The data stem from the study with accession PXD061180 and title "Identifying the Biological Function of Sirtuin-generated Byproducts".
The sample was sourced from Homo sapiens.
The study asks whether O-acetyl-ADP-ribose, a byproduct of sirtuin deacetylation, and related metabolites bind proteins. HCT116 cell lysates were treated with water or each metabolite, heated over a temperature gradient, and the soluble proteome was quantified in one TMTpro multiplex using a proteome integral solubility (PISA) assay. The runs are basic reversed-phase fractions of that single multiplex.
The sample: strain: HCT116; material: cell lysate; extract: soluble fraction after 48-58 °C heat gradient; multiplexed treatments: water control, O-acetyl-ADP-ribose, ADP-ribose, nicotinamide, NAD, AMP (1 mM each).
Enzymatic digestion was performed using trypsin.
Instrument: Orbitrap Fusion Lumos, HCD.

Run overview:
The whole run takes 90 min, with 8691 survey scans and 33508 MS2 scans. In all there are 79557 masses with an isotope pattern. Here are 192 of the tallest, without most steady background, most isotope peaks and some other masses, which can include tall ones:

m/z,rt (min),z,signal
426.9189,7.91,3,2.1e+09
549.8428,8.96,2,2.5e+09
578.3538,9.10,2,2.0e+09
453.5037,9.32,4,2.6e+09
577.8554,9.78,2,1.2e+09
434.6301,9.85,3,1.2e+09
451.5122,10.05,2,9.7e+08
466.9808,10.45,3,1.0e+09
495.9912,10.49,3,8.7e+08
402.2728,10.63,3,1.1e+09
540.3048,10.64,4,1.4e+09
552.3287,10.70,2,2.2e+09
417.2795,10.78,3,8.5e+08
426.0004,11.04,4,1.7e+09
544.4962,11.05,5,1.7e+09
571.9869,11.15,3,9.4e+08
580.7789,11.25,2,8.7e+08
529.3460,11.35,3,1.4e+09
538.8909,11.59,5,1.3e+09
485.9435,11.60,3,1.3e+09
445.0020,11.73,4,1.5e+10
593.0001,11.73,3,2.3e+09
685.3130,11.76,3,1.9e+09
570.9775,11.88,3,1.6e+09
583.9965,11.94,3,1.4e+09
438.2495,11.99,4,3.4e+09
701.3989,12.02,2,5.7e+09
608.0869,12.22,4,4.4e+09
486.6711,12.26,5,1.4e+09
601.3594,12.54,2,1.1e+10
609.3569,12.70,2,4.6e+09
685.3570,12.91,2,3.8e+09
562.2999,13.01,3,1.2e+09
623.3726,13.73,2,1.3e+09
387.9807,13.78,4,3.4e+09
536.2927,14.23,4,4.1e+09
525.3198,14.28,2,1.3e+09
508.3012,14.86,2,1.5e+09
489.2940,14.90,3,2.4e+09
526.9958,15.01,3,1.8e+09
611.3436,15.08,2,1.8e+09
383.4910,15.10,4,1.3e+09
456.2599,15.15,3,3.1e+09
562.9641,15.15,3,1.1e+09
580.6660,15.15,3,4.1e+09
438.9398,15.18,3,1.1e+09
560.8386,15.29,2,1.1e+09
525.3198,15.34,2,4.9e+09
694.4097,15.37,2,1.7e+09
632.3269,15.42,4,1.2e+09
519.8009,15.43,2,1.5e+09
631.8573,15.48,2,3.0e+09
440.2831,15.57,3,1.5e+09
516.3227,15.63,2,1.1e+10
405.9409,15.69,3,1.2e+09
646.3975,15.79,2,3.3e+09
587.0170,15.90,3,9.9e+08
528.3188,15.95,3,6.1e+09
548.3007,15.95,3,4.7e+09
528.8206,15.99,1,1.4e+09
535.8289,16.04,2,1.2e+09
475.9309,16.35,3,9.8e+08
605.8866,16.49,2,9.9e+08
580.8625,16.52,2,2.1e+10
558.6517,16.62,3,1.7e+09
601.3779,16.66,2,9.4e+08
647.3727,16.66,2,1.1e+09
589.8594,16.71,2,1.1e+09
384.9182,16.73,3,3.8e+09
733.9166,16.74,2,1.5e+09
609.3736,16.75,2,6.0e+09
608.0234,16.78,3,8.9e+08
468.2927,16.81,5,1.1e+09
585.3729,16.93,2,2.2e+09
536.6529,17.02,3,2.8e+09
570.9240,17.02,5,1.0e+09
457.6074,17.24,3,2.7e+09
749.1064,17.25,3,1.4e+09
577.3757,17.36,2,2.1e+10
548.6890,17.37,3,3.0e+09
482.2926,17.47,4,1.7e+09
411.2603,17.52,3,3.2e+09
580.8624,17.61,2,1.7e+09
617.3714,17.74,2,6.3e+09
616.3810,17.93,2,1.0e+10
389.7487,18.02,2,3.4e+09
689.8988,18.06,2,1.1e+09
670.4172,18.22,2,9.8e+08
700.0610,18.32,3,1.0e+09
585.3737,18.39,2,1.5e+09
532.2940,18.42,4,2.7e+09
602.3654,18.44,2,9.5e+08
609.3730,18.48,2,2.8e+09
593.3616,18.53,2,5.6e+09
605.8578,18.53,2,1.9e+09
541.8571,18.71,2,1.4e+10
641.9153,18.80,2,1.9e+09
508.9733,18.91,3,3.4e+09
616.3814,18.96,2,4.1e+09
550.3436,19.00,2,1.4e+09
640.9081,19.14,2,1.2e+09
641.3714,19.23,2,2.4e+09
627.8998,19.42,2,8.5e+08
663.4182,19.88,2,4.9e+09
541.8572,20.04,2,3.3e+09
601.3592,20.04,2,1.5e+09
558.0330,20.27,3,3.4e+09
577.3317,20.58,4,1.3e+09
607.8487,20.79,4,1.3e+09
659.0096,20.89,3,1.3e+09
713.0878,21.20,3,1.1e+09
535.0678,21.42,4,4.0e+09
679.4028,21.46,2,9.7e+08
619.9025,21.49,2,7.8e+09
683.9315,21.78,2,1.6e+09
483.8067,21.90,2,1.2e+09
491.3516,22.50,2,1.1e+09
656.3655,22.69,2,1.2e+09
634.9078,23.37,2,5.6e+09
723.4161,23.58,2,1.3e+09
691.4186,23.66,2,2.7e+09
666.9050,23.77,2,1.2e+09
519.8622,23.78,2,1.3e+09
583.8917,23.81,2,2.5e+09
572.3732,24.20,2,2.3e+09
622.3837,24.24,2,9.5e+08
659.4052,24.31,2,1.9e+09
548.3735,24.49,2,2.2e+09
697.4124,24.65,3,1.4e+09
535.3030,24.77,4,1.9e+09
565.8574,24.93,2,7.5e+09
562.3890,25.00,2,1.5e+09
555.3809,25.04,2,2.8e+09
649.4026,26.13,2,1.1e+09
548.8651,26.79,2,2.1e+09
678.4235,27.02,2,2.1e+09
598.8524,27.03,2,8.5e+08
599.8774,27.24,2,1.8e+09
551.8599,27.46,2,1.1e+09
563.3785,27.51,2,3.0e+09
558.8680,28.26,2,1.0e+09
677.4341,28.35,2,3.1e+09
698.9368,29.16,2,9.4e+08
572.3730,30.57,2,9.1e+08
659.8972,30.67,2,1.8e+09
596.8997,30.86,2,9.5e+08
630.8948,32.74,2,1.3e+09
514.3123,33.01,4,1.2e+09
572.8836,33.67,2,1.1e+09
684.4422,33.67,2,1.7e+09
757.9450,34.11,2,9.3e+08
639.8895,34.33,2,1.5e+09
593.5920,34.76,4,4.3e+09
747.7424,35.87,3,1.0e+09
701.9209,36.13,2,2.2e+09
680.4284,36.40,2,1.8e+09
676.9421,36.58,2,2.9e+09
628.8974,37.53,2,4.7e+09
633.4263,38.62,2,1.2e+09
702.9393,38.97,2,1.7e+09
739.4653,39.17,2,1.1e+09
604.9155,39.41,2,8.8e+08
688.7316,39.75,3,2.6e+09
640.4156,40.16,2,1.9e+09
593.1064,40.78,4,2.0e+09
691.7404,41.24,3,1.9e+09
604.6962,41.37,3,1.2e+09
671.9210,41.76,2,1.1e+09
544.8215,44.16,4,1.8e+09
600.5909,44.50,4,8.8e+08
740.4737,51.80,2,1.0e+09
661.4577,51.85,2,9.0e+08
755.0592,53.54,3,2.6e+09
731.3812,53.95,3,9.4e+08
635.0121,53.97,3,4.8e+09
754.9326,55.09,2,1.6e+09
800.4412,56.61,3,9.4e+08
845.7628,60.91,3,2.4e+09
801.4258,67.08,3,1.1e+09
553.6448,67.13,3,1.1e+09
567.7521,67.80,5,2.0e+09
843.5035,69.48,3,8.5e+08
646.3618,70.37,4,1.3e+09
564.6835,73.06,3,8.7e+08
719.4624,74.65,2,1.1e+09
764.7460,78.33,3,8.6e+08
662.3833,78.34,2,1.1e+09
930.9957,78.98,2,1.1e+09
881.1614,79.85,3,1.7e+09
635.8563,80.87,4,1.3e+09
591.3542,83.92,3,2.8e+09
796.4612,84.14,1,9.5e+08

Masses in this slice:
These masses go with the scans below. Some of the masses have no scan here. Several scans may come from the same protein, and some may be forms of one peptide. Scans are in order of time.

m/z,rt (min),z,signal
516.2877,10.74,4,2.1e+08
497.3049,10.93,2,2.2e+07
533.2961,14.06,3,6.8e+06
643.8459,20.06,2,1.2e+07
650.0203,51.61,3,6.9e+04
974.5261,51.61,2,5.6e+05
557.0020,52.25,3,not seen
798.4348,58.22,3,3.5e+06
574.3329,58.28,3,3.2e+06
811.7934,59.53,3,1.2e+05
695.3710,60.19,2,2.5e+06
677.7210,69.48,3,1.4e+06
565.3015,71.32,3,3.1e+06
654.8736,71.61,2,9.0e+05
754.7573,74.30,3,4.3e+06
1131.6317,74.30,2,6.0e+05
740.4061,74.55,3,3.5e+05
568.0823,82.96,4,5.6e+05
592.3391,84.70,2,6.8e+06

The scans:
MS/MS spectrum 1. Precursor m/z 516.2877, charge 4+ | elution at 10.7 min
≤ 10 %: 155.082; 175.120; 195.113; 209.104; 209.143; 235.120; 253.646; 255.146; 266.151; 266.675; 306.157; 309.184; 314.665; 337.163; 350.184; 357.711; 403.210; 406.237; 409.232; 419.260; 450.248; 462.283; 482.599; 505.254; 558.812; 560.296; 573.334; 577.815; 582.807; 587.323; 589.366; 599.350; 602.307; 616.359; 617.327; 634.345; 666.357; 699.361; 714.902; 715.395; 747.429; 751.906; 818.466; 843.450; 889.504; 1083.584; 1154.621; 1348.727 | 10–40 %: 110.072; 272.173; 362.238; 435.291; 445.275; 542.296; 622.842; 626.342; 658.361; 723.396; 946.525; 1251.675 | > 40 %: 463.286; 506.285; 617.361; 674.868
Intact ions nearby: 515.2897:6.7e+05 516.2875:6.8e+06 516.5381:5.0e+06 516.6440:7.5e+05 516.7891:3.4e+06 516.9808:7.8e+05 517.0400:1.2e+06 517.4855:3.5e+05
Top hit: [+304.2071]-GTPGPPPAHGAALQPHPR - very high, 99%
From: Thyroid receptor-interacting protein 6 (TRIP6, Q15654)
Peak assignments: 110.072 = imm H | 155.082 = internal-PG | 175.120 = y(1) | 195.113 = internal-PP | 209.104 = internal-AH | 235.120 = internal-PH | 253.646 = y(4)++ | 255.146 = y(2)-NH3 | 266.151 = internal-PPA | 272.173 = y(2) | 306.157 = internal-PAH | 337.163 = internal-AHGA | 362.238 = b(1) | 403.210 = internal-PPAH | 409.232 = y(3) | 435.291 = a(2) | 445.275 = b(2)-H2O | 450.248 = y(13)+++ | 463.286 = b(2) | 482.599 = y(14)+++ | 505.254 = internal-PAHGAA | 506.285 = y(4) | 542.296 = y(10)++ | 558.812 = b(9)++ | 577.815 = y(11)++ | 587.323 = b(10)++ | 589.366 = a(4) | 599.350 = b(4)-H2O | 617.361 = b(4) | 622.842 = b(11)++ | 626.342 = y(12)++ | 634.345 = y(5) | 658.361 = b(12)++ | 666.357 = y(13)-NH3++ | 674.868 = y(13)++ | 714.902 = b(13)++ | 723.396 = y(14)++ | 747.429 = y(6) | 751.906 = y(15)++ | 818.466 = y(7) | 889.504 = y(8) | 946.525 = y(9) | 1083.584 = y(10) | 1154.621 = y(11) | 1251.675 = y(12) | 1348.727 = y(13)

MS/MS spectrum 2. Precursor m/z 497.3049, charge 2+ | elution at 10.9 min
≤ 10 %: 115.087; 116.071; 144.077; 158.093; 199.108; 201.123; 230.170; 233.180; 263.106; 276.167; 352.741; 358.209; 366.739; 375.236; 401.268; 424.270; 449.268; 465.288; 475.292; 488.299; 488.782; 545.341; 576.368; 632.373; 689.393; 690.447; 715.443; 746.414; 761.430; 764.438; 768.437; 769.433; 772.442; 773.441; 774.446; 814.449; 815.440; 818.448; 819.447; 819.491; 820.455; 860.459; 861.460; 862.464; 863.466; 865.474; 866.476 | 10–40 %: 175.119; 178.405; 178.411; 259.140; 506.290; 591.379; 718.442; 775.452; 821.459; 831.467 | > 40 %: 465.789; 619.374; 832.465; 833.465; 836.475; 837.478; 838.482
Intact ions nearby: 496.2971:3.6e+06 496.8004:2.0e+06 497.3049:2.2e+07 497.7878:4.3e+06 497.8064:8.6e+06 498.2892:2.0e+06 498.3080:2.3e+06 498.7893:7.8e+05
Top hit: [+304.2071]-GSGIVTR - low, 50%; [+304.2071]-GSGLVTR - low, 50%
From: Chitobiosyldiphosphodolichol beta-mannosyltransferase (ALG1, Q9BT22) (or a close relative)
Peak assignments for the leading candidate: 158.093 = y(1)-NH3 | 175.119 = y(1) | 259.140 = y(2)-NH3 | 276.167 = y(2) | 358.209 = y(3)-NH3 | 375.236 = y(3) | 449.268 = b(2) | 488.299 = p-H2O++ | 506.290 = b(3) | 545.341 = y(5) | 591.379 = a(4) | 619.374 = b(4) | 632.373 = y(6) | 690.447 = a(5) | 718.442 = b(5) | 819.491 = b(6)

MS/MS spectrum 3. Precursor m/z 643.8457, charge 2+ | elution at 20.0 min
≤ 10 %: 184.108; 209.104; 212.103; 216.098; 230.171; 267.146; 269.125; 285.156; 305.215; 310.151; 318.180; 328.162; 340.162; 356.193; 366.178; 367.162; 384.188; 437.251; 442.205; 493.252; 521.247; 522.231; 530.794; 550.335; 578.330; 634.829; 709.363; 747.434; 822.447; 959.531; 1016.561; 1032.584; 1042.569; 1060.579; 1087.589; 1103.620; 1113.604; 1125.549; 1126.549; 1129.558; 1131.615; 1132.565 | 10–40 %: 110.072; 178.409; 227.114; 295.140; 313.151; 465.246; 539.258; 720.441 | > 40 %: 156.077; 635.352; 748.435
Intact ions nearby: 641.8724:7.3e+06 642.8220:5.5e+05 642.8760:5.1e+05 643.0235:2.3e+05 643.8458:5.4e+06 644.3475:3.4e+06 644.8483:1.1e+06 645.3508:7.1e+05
Top hit: [+304.2071]-C[+57.0215]LGIPNTAH - very high, 99%
From: Splicing factor 3A subunit 3 (SF3A3, Q12874)
Peak assignments: 110.072 = imm H | 156.077 = y(1) | 184.108 = internal-PN-CO | 209.104 = y(2)-H2O | 212.103 = internal-PN | 216.098 = internal-NT | 227.114 = y(2) | 295.140 = internal-PNT-H2O | 305.215 = tag ion | 310.151 = y(3)-H2O | 313.151 = internal-PNT | 328.162 = y(3) | 384.188 = internal-PNTA | 437.251 = a(1) | 442.205 = y(4) | 465.246 = b(1) | 521.247 = y(5)-H2O | 522.231 = y(5)-NH3 | 539.258 = y(5) | 550.335 = a(2) | 578.330 = b(2) | 635.352 = b(3) | 709.363 = y(7) | 720.441 = a(4) | 748.435 = b(4) | 822.447 = y(8) | 959.531 = b(6) | 1032.584 = a(7) | 1042.569 = b(7)-H2O | 1060.579 = b(7) | 1103.620 = a(8) | 1113.604 = b(8)-H2O | 1131.615 = b(8)

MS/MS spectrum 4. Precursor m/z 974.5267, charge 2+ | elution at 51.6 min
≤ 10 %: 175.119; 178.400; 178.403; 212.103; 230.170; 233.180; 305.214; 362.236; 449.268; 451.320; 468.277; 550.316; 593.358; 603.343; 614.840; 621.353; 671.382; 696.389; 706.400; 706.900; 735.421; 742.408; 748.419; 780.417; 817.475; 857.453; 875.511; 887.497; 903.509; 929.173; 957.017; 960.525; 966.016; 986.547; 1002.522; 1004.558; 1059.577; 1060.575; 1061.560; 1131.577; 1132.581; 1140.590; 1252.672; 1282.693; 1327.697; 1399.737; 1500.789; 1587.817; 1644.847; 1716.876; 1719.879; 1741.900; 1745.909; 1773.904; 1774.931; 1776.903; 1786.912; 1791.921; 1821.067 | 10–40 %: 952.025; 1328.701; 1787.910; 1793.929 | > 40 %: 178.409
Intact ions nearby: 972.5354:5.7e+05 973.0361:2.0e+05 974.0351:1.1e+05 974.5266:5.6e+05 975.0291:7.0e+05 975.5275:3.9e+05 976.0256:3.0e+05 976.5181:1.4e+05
Top hit: [+304.2071]-YLDLHDC[+57.0215]YLK[+304.2071] - high, 90%
From: Splicing factor 3A subunit 3 (SF3A3, Q12874)
Peak assignments: 305.214 = tag ion | 451.320 = y(1) | 468.277 = b(1) | 696.389 = b(3) | 887.497 = y(4) | 966.016 = p-NH3++ | 1002.522 = y(5) | 1061.560 = b(6) | 1252.672 = y(7)

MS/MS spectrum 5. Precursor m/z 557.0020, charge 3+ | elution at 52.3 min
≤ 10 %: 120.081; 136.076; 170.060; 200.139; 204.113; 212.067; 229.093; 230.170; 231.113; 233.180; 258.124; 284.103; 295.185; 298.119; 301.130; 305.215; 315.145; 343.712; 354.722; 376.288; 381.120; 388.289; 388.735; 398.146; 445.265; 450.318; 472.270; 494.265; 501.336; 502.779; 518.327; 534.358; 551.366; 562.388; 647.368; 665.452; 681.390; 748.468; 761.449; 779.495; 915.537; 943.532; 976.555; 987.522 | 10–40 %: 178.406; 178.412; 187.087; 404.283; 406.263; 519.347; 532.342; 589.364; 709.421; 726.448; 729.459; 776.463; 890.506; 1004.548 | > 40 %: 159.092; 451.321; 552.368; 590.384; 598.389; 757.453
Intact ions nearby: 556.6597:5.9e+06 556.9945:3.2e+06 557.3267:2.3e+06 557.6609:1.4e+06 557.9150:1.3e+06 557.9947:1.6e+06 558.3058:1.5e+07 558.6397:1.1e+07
Top hit: [+304.2071]-TLAWNNITK[+304.2071] - very high, 99%
From: Protein FAN (NSMAF, Q92636)
Peak assignments: 159.092 = imm W | 229.093 = internal-NN | 258.124 = internal-AW | 301.130 = internal-WN | 305.215 = tag ion | 406.263 = b(1) | 451.321 = y(1) | 501.336 = b(2)-H2O | 519.347 = b(2) | 534.358 = y(2)-H2O | 552.368 = y(2) | 562.388 = a(3) | 590.384 = b(3) | 665.452 = y(3) | 748.468 = a(4) | 776.463 = b(4) | 779.495 = y(4) | 890.506 = b(5) | 976.555 = a(6) | 987.522 = b(6)-NH3 | 1004.548 = b(6)

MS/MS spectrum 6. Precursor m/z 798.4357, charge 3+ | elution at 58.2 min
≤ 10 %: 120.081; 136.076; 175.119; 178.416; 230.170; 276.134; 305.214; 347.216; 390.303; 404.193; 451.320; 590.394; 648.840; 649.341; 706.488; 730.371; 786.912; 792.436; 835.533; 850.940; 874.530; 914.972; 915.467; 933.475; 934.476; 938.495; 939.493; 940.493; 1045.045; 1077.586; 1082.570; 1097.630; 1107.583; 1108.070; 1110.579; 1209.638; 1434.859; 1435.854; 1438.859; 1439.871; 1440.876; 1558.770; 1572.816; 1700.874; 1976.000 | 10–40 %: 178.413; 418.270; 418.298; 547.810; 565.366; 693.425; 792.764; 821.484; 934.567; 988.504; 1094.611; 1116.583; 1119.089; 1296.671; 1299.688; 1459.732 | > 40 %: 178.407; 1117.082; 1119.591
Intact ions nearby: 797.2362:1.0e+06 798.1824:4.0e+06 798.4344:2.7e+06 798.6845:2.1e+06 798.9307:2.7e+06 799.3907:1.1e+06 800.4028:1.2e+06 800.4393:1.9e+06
Top hit: [+304.2071]-LFQQIYSDGSDEVK[+304.2071]R - very high, 99%
From: Protein SGT1 homolog (SUGT1, Q9Y2Z0)
Peak assignments: 120.081 = imm F | 136.076 = imm Y | 175.119 = y(1) | 276.134 = internal-FQ | 305.214 = tag ion | 390.303 = a(1) | 404.193 = internal-FQQ | 418.270 = y(4)++ | 418.298 = b(1) | 547.810 = y(7)++ | 565.366 = b(2) | 590.394 = y(2)-NH3 | 648.840 = y(9)++ | 649.341 = y(9)++ 13C | 693.425 = b(3) | 706.488 = y(3) | 730.371 = y(10)++ | 786.912 = y(11)++ | 792.436 = p-H2O+++ | 792.764 = p-NH3+++ | 821.484 = b(4) | 835.533 = y(4) | 850.940 = y(12)++ | 914.972 = y(13)++ | 915.467 = y(13)++ 13C | 934.567 = b(5) | 988.504 = y(14)++ | 1077.586 = y(7)-NH3 | 1094.611 = y(7) | 1097.630 = b(6) | 1209.638 = y(8) | 1296.671 = y(9) | 1299.688 = b(8) | 1459.732 = y(10) | 1558.770 = b(11) | 1572.816 = y(11) | 1700.874 = y(12) | 1976.000 = y(14)

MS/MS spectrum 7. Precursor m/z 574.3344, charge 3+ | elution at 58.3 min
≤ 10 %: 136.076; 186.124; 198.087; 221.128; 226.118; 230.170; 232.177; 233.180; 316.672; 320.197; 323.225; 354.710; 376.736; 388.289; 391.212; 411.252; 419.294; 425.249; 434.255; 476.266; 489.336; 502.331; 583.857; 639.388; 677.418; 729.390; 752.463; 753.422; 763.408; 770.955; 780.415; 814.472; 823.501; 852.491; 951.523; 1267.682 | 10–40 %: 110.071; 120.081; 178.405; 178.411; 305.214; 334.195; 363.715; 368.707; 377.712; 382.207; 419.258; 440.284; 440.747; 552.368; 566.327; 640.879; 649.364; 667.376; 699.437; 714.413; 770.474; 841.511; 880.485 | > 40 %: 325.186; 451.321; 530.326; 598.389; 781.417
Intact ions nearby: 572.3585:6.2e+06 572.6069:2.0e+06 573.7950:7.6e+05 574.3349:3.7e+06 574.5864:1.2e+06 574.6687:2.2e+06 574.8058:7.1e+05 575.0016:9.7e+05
Top hit: [+304.2071]-NFTNVAATFK[+304.2071] - very high, 99%
From: ATP-citrate synthase (ACLY, P53396)
Peak assignments: 120.081 = imm F | 305.214 = tag ion | 376.736 = y(4)-H2O++ | 419.258 = b(1) | 451.321 = y(1) | 566.327 = b(2) | 598.389 = y(2) | 649.364 = b(3)-H2O | 667.376 = b(3) | 699.437 = y(3) | 752.463 = y(4)-H2O | 753.422 = a(4) | 763.408 = b(4)-H2O | 770.474 = y(4) | 781.417 = b(4) | 823.501 = y(5)-H2O | 841.511 = y(5) | 852.491 = a(5) | 880.485 = b(5) | 951.523 = b(6)

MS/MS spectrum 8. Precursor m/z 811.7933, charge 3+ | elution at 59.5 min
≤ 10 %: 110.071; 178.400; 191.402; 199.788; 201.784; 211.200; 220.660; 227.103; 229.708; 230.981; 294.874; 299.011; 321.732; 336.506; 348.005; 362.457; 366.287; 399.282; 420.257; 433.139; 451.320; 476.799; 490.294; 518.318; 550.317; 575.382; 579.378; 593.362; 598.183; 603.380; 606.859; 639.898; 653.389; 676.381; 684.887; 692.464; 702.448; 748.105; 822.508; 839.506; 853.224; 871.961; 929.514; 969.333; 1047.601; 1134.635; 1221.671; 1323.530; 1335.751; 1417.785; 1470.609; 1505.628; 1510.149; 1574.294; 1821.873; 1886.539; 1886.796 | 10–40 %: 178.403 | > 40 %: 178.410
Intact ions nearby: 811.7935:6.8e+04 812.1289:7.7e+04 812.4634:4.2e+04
Top hit: [+304.2071]-ANIVHLM[+15.9949]LSSPEQ[+0.9840]IQK[+304.2071] - high, 95%
From: Exportin-2 (CSE1L, P55060)
Peak assignments: 110.071 = imm H | 420.257 = b(5)++ | 451.320 = y(1) | 476.799 = b(6)++ | 490.294 = b(2) | 550.317 = b(7)++ | 575.382 = a(3) | 579.378 = y(2) | 603.380 = b(3) | 606.859 = b(8)++ | 684.887 = b(10)-H2O++ | 692.464 = y(3) | 702.448 = b(4) | 839.506 = b(5) | 1047.601 = y(6) | 1134.635 = y(7) | 1221.671 = y(8) | 1417.785 = y(10)-CH4SO

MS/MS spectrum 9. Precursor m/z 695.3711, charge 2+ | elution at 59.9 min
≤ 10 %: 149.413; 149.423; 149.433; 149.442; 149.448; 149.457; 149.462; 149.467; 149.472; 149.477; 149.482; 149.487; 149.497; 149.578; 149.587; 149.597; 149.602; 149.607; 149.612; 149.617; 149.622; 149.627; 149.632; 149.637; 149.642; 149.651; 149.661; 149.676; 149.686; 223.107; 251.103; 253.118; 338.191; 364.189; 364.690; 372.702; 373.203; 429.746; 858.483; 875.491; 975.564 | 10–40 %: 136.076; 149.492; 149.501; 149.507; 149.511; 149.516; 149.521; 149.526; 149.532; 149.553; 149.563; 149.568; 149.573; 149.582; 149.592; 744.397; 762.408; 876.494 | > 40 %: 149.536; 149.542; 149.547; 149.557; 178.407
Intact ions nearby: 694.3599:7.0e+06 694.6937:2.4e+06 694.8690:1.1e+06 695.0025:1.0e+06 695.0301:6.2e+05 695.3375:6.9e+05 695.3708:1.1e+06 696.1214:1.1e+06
Top hit: [+304.2071]-NANASLVYSF - low, 45%
From: AP-1 complex subunit mu-2 (AP1M2, Q9Y6Q5), if the peptide is right
Peak assignments: 136.076 = imm Y | 253.118 = y(2) | 744.397 = b(5)-H2O | 762.408 = b(5) | 875.491 = b(6)

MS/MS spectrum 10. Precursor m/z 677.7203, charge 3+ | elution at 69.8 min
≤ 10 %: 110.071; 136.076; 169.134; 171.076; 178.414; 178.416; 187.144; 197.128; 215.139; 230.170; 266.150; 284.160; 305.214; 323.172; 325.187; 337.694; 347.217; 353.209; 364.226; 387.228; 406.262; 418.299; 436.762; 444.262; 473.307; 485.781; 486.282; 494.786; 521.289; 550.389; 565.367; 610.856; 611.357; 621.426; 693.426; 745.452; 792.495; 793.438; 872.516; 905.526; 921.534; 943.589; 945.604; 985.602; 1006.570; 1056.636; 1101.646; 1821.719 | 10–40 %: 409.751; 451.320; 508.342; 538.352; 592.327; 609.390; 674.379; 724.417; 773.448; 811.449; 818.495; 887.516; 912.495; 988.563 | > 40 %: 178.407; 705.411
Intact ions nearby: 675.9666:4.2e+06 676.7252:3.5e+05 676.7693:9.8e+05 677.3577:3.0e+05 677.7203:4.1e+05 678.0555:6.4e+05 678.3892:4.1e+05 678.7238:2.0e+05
Top hit: [+304.2071]-SEALLSTLTSDASK[+304.2071] - very high, 99%
From: Inhibitor of growth protein 3 (ING3, Q9NXR8)
Peak assignments: 187.144 = internal-TL-CO | 197.128 = internal-TL-H2O | 215.139 = internal-TL | 305.214 = tag ion | 451.320 = y(1) | 521.289 = b(2) | 538.352 = y(2) | 592.327 = b(3) | 609.390 = y(3) | 705.411 = b(4) | 724.417 = y(4) | 793.438 = y(5)-H2O | 811.449 = y(5) | 818.495 = b(5) | 887.516 = b(6)-H2O | 905.526 = b(6) | 912.495 = y(6) | 988.563 = b(7)-H2O | 1006.570 = b(7) | 1101.646 = b(8)-H2O

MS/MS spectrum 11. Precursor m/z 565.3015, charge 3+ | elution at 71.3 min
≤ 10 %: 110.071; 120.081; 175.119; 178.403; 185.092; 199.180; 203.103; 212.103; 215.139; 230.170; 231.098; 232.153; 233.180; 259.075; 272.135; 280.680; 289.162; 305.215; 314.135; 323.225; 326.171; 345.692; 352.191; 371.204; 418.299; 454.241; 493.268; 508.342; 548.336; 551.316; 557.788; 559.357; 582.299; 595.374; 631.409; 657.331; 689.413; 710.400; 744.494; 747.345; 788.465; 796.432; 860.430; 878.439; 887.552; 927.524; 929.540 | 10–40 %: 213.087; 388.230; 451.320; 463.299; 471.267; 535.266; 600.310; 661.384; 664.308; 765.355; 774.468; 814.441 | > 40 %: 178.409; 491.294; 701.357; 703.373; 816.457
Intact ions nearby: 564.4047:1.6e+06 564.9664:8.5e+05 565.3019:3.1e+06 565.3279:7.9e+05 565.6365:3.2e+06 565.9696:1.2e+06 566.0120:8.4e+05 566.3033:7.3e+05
Top hit: [+304.2071]-WPDLLTEM[+15.9949]VNR - very high, 99%
From: Exportin-2 (CSE1L, P55060)
Peak assignments: 175.119 = y(1) | 185.092 = internal-PD-CO | 203.103 = internal-TE-CO | 213.087 = internal-PD | 215.139 = internal-LT | 231.098 = internal-TE | 272.135 = y(2)-NH3 | 289.162 = y(2) | 305.215 = tag ion | 326.171 = internal-PDL | 371.204 = y(3)-NH3 | 388.230 = y(3) | 463.299 = a(1) | 471.267 = y(4)-CH4SO | 491.294 = b(1) | 535.266 = y(4) | 600.310 = y(5)-CH4SO | 664.308 = y(5) | 701.357 = y(6)-CH4SO | 703.373 = b(3) | 747.345 = y(6)-H2O | 765.355 = y(6) | 788.465 = a(4) | 814.441 = y(7)-CH4SO | 816.457 = b(4) | 860.430 = y(7)-H2O | 878.439 = y(7) | 927.524 = y(8)-CH4SO | 929.540 = b(5)

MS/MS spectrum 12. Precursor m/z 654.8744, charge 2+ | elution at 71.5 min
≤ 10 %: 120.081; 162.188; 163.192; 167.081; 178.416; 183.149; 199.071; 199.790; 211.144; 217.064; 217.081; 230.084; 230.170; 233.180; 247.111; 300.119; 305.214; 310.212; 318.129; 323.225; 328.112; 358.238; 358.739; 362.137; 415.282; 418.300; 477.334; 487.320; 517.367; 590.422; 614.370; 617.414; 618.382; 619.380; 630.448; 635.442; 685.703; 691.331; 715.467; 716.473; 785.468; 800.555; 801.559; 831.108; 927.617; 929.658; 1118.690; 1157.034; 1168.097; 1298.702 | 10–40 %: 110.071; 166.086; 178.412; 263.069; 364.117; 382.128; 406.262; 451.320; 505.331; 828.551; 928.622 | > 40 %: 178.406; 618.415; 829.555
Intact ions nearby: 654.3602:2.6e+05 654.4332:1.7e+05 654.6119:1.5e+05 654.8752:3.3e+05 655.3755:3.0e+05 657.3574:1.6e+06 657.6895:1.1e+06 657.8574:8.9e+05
Top hit: [+304.2071]-TVLPLVM[+15.9949]DT - very high, 99%
From: Chitobiosyldiphosphodolichol beta-mannosyltransferase (ALG1, Q9BT22)
Peak assignments: 217.081 = y(2)-H2O | 305.214 = tag ion | 310.212 = internal-VLP | 318.129 = y(3)-CH4SO | 362.137 = internal-VM[+15.9949]D | 364.117 = y(3)-H2O | 382.128 = y(3) | 406.262 = b(1) | 477.334 = a(2) | 487.320 = b(2)-H2O | 505.331 = b(2) | 590.422 = a(3) | 618.415 = b(3) | 691.331 = y(6) | 715.467 = b(4) | 800.555 = a(5) | 828.551 = b(5) | 927.617 = b(6)

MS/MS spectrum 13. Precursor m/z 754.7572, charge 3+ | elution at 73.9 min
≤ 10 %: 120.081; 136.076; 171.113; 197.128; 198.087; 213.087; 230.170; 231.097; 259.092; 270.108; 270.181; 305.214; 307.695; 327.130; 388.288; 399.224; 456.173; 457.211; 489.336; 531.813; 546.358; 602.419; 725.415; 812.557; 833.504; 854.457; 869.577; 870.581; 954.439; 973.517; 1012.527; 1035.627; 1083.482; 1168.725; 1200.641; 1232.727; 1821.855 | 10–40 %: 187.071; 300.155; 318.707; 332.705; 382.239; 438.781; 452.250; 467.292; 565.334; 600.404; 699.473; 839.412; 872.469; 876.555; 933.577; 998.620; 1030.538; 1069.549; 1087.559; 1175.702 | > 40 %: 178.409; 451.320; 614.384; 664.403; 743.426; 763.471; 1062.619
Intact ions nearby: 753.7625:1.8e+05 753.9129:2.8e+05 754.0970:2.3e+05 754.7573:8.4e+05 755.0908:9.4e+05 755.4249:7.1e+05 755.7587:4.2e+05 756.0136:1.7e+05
Top hit: [+304.2071]-M[+15.9949]IVVLGEIGGTEEYK[+304.2071] - very high, 99%
From: ATP-citrate synthase (ACLY, P53396)
Peak assignments: 136.076 = imm Y | 171.113 = internal-LG | 187.071 = internal-GE | 213.087 = internal-TE-H2O | 231.097 = internal-TE | 259.092 = internal-EE | 270.181 = internal-VLG | 300.155 = internal-LGE | 305.214 = tag ion | 307.695 = y(2)++ | 399.224 = internal-VLGE | 451.320 = y(1) | 452.250 = b(1) | 565.334 = b(2) | 600.404 = b(3)-CH4SO | 614.384 = y(2) | 664.403 = b(3) | 699.473 = b(4)-CH4SO | 725.415 = y(3)-H2O | 743.426 = y(3) | 763.471 = b(4) | 812.557 = b(5)-CH4SO | 854.457 = y(4)-H2O | 869.577 = b(6)-CH4SO | 870.581 = b(6)-CH4SO 13C | 872.469 = y(4) | 876.555 = b(5) | 933.577 = b(6) | 973.517 = y(5) | 998.620 = b(7)-CH4SO | 1012.527 = y(6)-H2O | 1030.538 = y(6) | 1062.619 = b(7) | 1069.549 = y(7)-H2O | 1087.559 = y(7) | 1168.725 = b(9)-CH4SO | 1175.702 = b(8) | 1200.641 = y(8) | 1232.727 = b(9)

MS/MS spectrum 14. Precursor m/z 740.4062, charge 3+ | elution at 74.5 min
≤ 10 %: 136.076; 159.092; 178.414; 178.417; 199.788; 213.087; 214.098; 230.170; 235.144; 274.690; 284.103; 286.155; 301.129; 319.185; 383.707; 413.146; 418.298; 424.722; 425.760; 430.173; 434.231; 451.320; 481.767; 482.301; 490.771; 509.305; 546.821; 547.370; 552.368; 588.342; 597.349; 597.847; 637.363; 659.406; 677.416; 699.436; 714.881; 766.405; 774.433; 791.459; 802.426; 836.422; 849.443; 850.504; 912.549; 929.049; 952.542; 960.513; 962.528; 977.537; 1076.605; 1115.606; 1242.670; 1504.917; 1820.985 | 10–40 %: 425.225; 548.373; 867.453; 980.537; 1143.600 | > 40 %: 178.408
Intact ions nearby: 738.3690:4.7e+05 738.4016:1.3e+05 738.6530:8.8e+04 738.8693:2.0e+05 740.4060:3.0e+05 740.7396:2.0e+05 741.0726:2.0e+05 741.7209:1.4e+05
Top hit: [+304.2071]-GFQETLYVWNEPK[+304.2071] - very high, 99%
From: Endosome/lysosome-associated apoptosis and autophagy regulator family member 2 (ELAPOR2, A8MWY0)
Peak assignments: 136.076 = imm Y | 159.092 = imm W | 274.690 = y(2)++ | 286.155 = internal-VW | 301.129 = internal-WN | 430.173 = internal-WNE | 451.320 = y(1) | 509.305 = b(2) | 548.373 = y(2) | 637.363 = b(3) | 659.406 = y(3)-H2O | 677.416 = y(3) | 766.405 = b(4) | 774.433 = y(4)-NH3 | 791.459 = y(4) | 849.443 = b(5)-H2O | 867.453 = b(5) | 952.542 = a(6) | 960.513 = y(5)-NH3 | 962.528 = b(6)-H2O | 977.537 = y(5) | 980.537 = b(6) | 1076.605 = y(6) | 1115.606 = a(7) | 1143.600 = b(7) | 1242.670 = b(8)

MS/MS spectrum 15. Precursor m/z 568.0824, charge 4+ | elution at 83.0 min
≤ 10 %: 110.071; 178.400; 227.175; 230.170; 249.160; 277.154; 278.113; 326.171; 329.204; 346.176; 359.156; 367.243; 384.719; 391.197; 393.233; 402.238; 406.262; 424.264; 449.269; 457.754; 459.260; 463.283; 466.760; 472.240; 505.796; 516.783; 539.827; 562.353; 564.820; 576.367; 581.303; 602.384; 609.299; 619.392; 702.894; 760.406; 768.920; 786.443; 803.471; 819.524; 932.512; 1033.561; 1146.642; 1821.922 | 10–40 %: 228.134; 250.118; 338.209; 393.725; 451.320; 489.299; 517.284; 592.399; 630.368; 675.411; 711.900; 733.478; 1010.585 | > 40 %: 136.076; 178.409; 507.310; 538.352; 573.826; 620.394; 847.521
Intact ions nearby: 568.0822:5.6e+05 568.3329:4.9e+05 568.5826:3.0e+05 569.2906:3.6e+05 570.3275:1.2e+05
Top hit: [+304.2071]-TTLLNYILTEQHSK[+304.2071] - very high, 99%
From: Zinc-regulated GTPase metalloprotein activator 1E (ZNG1E, Q5RIA9) (or a close relative)
Peak assignments: 110.071 = imm H | 136.076 = imm Y | 227.175 = internal-LL | 228.134 = internal-LN | 249.160 = internal-YI-CO | 250.118 = internal-NY-CO | 277.154 = internal-YI | 278.113 = internal-NY | 329.204 = y(3)-H2O++ | 338.209 = y(3)++ | 359.156 = internal-TEQ | 391.197 = internal-LNY | 393.233 = y(4)-H2O++ | 393.725 = y(4)-NH3++ | 402.238 = y(4)++ | 406.262 = b(1) | 451.320 = y(1) | 457.754 = y(5)-H2O++ | 466.760 = y(5)++ | 472.240 = internal-LTEQ | 489.299 = b(2)-H2O | 507.310 = b(2) | 517.284 = y(6)++ | 538.352 = y(2) | 564.820 = y(7)-H2O++ | 573.826 = y(7)++ | 592.399 = a(3) | 602.384 = b(3)-H2O | 620.394 = b(3) | 630.368 = y(8)++ | 675.411 = y(3) | 702.894 = y(9)-H2O++ | 711.900 = y(9)++ | 733.478 = b(4) | 760.406 = y(10)-NH3++ | 768.920 = y(10)++ | 786.443 = y(4)-NH3 | 803.471 = y(4) | 819.524 = a(5) | 847.521 = b(5) | 932.512 = y(5) | 1010.585 = b(6) | 1033.561 = y(6) | 1146.642 = y(7)

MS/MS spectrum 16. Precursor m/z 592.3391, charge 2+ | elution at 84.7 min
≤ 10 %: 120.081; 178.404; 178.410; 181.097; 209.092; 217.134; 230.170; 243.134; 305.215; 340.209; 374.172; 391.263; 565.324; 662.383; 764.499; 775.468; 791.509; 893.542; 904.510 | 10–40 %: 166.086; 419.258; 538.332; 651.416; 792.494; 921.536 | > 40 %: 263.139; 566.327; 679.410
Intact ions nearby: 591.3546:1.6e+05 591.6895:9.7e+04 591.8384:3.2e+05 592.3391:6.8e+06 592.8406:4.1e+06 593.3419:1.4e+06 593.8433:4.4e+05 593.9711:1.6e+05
Top hit: [+304.2071]-NFLIEPF - very high, 99%
From: ATP-citrate synthase (ACLY, P53396)
Peak assignments: 120.081 = imm F | 166.086 = y(1) | 243.134 = internal-IE | 263.139 = y(2) | 305.215 = tag ion | 374.172 = y(3)-H2O | 391.263 = a(1) | 419.258 = b(1) | 538.332 = a(2) | 566.327 = b(2) | 651.416 = a(3) | 662.383 = b(3)-NH3 | 679.410 = b(3) | 764.499 = a(4) | 775.468 = b(4)-NH3 | 792.494 = b(4) | 893.542 = a(5) | 904.510 = b(5)-NH3 | 921.536 = b(5)

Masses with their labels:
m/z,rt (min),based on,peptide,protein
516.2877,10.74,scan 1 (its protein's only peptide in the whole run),[+304.2071]-GTPGPPPAHGAALQPHPR,TRIP6 (rests on one peptide)
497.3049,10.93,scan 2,[+304.2071]-GSGIVTR (I or L uncertain),ALG1 (or a close relative)
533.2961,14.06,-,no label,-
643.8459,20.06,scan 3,[+304.2071]-C[+57.0215]LGIPNTAH,SF3A3
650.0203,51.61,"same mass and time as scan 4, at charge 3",[+304.2071]-YLDLHDC[+57.0215]YLK[+304.2071],SF3A3
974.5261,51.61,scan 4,[+304.2071]-YLDLHDC[+57.0215]YLK[+304.2071],SF3A3
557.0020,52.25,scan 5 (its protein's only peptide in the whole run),[+304.2071]-TLAWNNITK[+304.2071],NSMAF (rests on one peptide)
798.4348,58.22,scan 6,[+304.2071]-LFQQIYSDGSDEVK[+304.2071]R,SUGT1
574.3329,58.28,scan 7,[+304.2071]-NFTNVAATFK[+304.2071],ACLY
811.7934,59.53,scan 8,[+304.2071]-ANIVHLM[+15.9949]LSSPEQ[+0.9840]IQK[+304.2071],CSE1L
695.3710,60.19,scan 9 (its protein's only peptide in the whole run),[+304.2071]-NANASLVYSF (only a guess),"AP1M2, if the peptide is right (rests on one peptide)"
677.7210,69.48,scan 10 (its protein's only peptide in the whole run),[+304.2071]-SEALLSTLTSDASK[+304.2071],ING3 (rests on one peptide)
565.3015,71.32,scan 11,[+304.2071]-WPDLLTEM[+15.9949]VNR,CSE1L
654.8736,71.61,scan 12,[+304.2071]-TVLPLVM[+15.9949]DT,ALG1
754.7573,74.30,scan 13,[+304.2071]-M[+15.9949]IVVLGEIGGTEEYK[+304.2071],ACLY
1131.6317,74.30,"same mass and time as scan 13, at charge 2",[+304.2071]-M[+15.9949]IVVLGEIGGTEEYK[+304.2071],ACLY
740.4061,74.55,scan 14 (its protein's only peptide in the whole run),[+304.2071]-GFQETLYVWNEPK[+304.2071],ELAPOR2 (rests on one peptide)
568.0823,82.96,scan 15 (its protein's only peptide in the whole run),[+304.2071]-TTLLNYILTEQHSK[+304.2071],ZNG1E (or a close relative) (rests on one peptide)
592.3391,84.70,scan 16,[+304.2071]-NFLIEPF,ACLY

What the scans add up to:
- Scans 2 and 12: 2 peptides of Chitobiosyldiphosphodolichol beta-mannosyltransferase (ALG1, Q9BT22). These scans cover residues 266-272 and 456-464 of its 464 residues. 1 of the peptides could also come from a close relative.
- Scans 3 and 4: 2 peptides of Splicing factor 3A subunit 3 (SF3A3, Q12874). These scans cover residues 139-148 and 437-445 of its 501 residues.
- Scans 7, 13 and 16: 3 peptides of ATP-citrate synthase (ACLY, P53396). These scans cover residues 104-110, 346-355 and 712-726 of its 1101 residues.
- Scans 8 and 11: 2 peptides of Exportin-2 (CSE1L, P55060). These scans cover residues 94-109 and 127-137 of its 971 residues.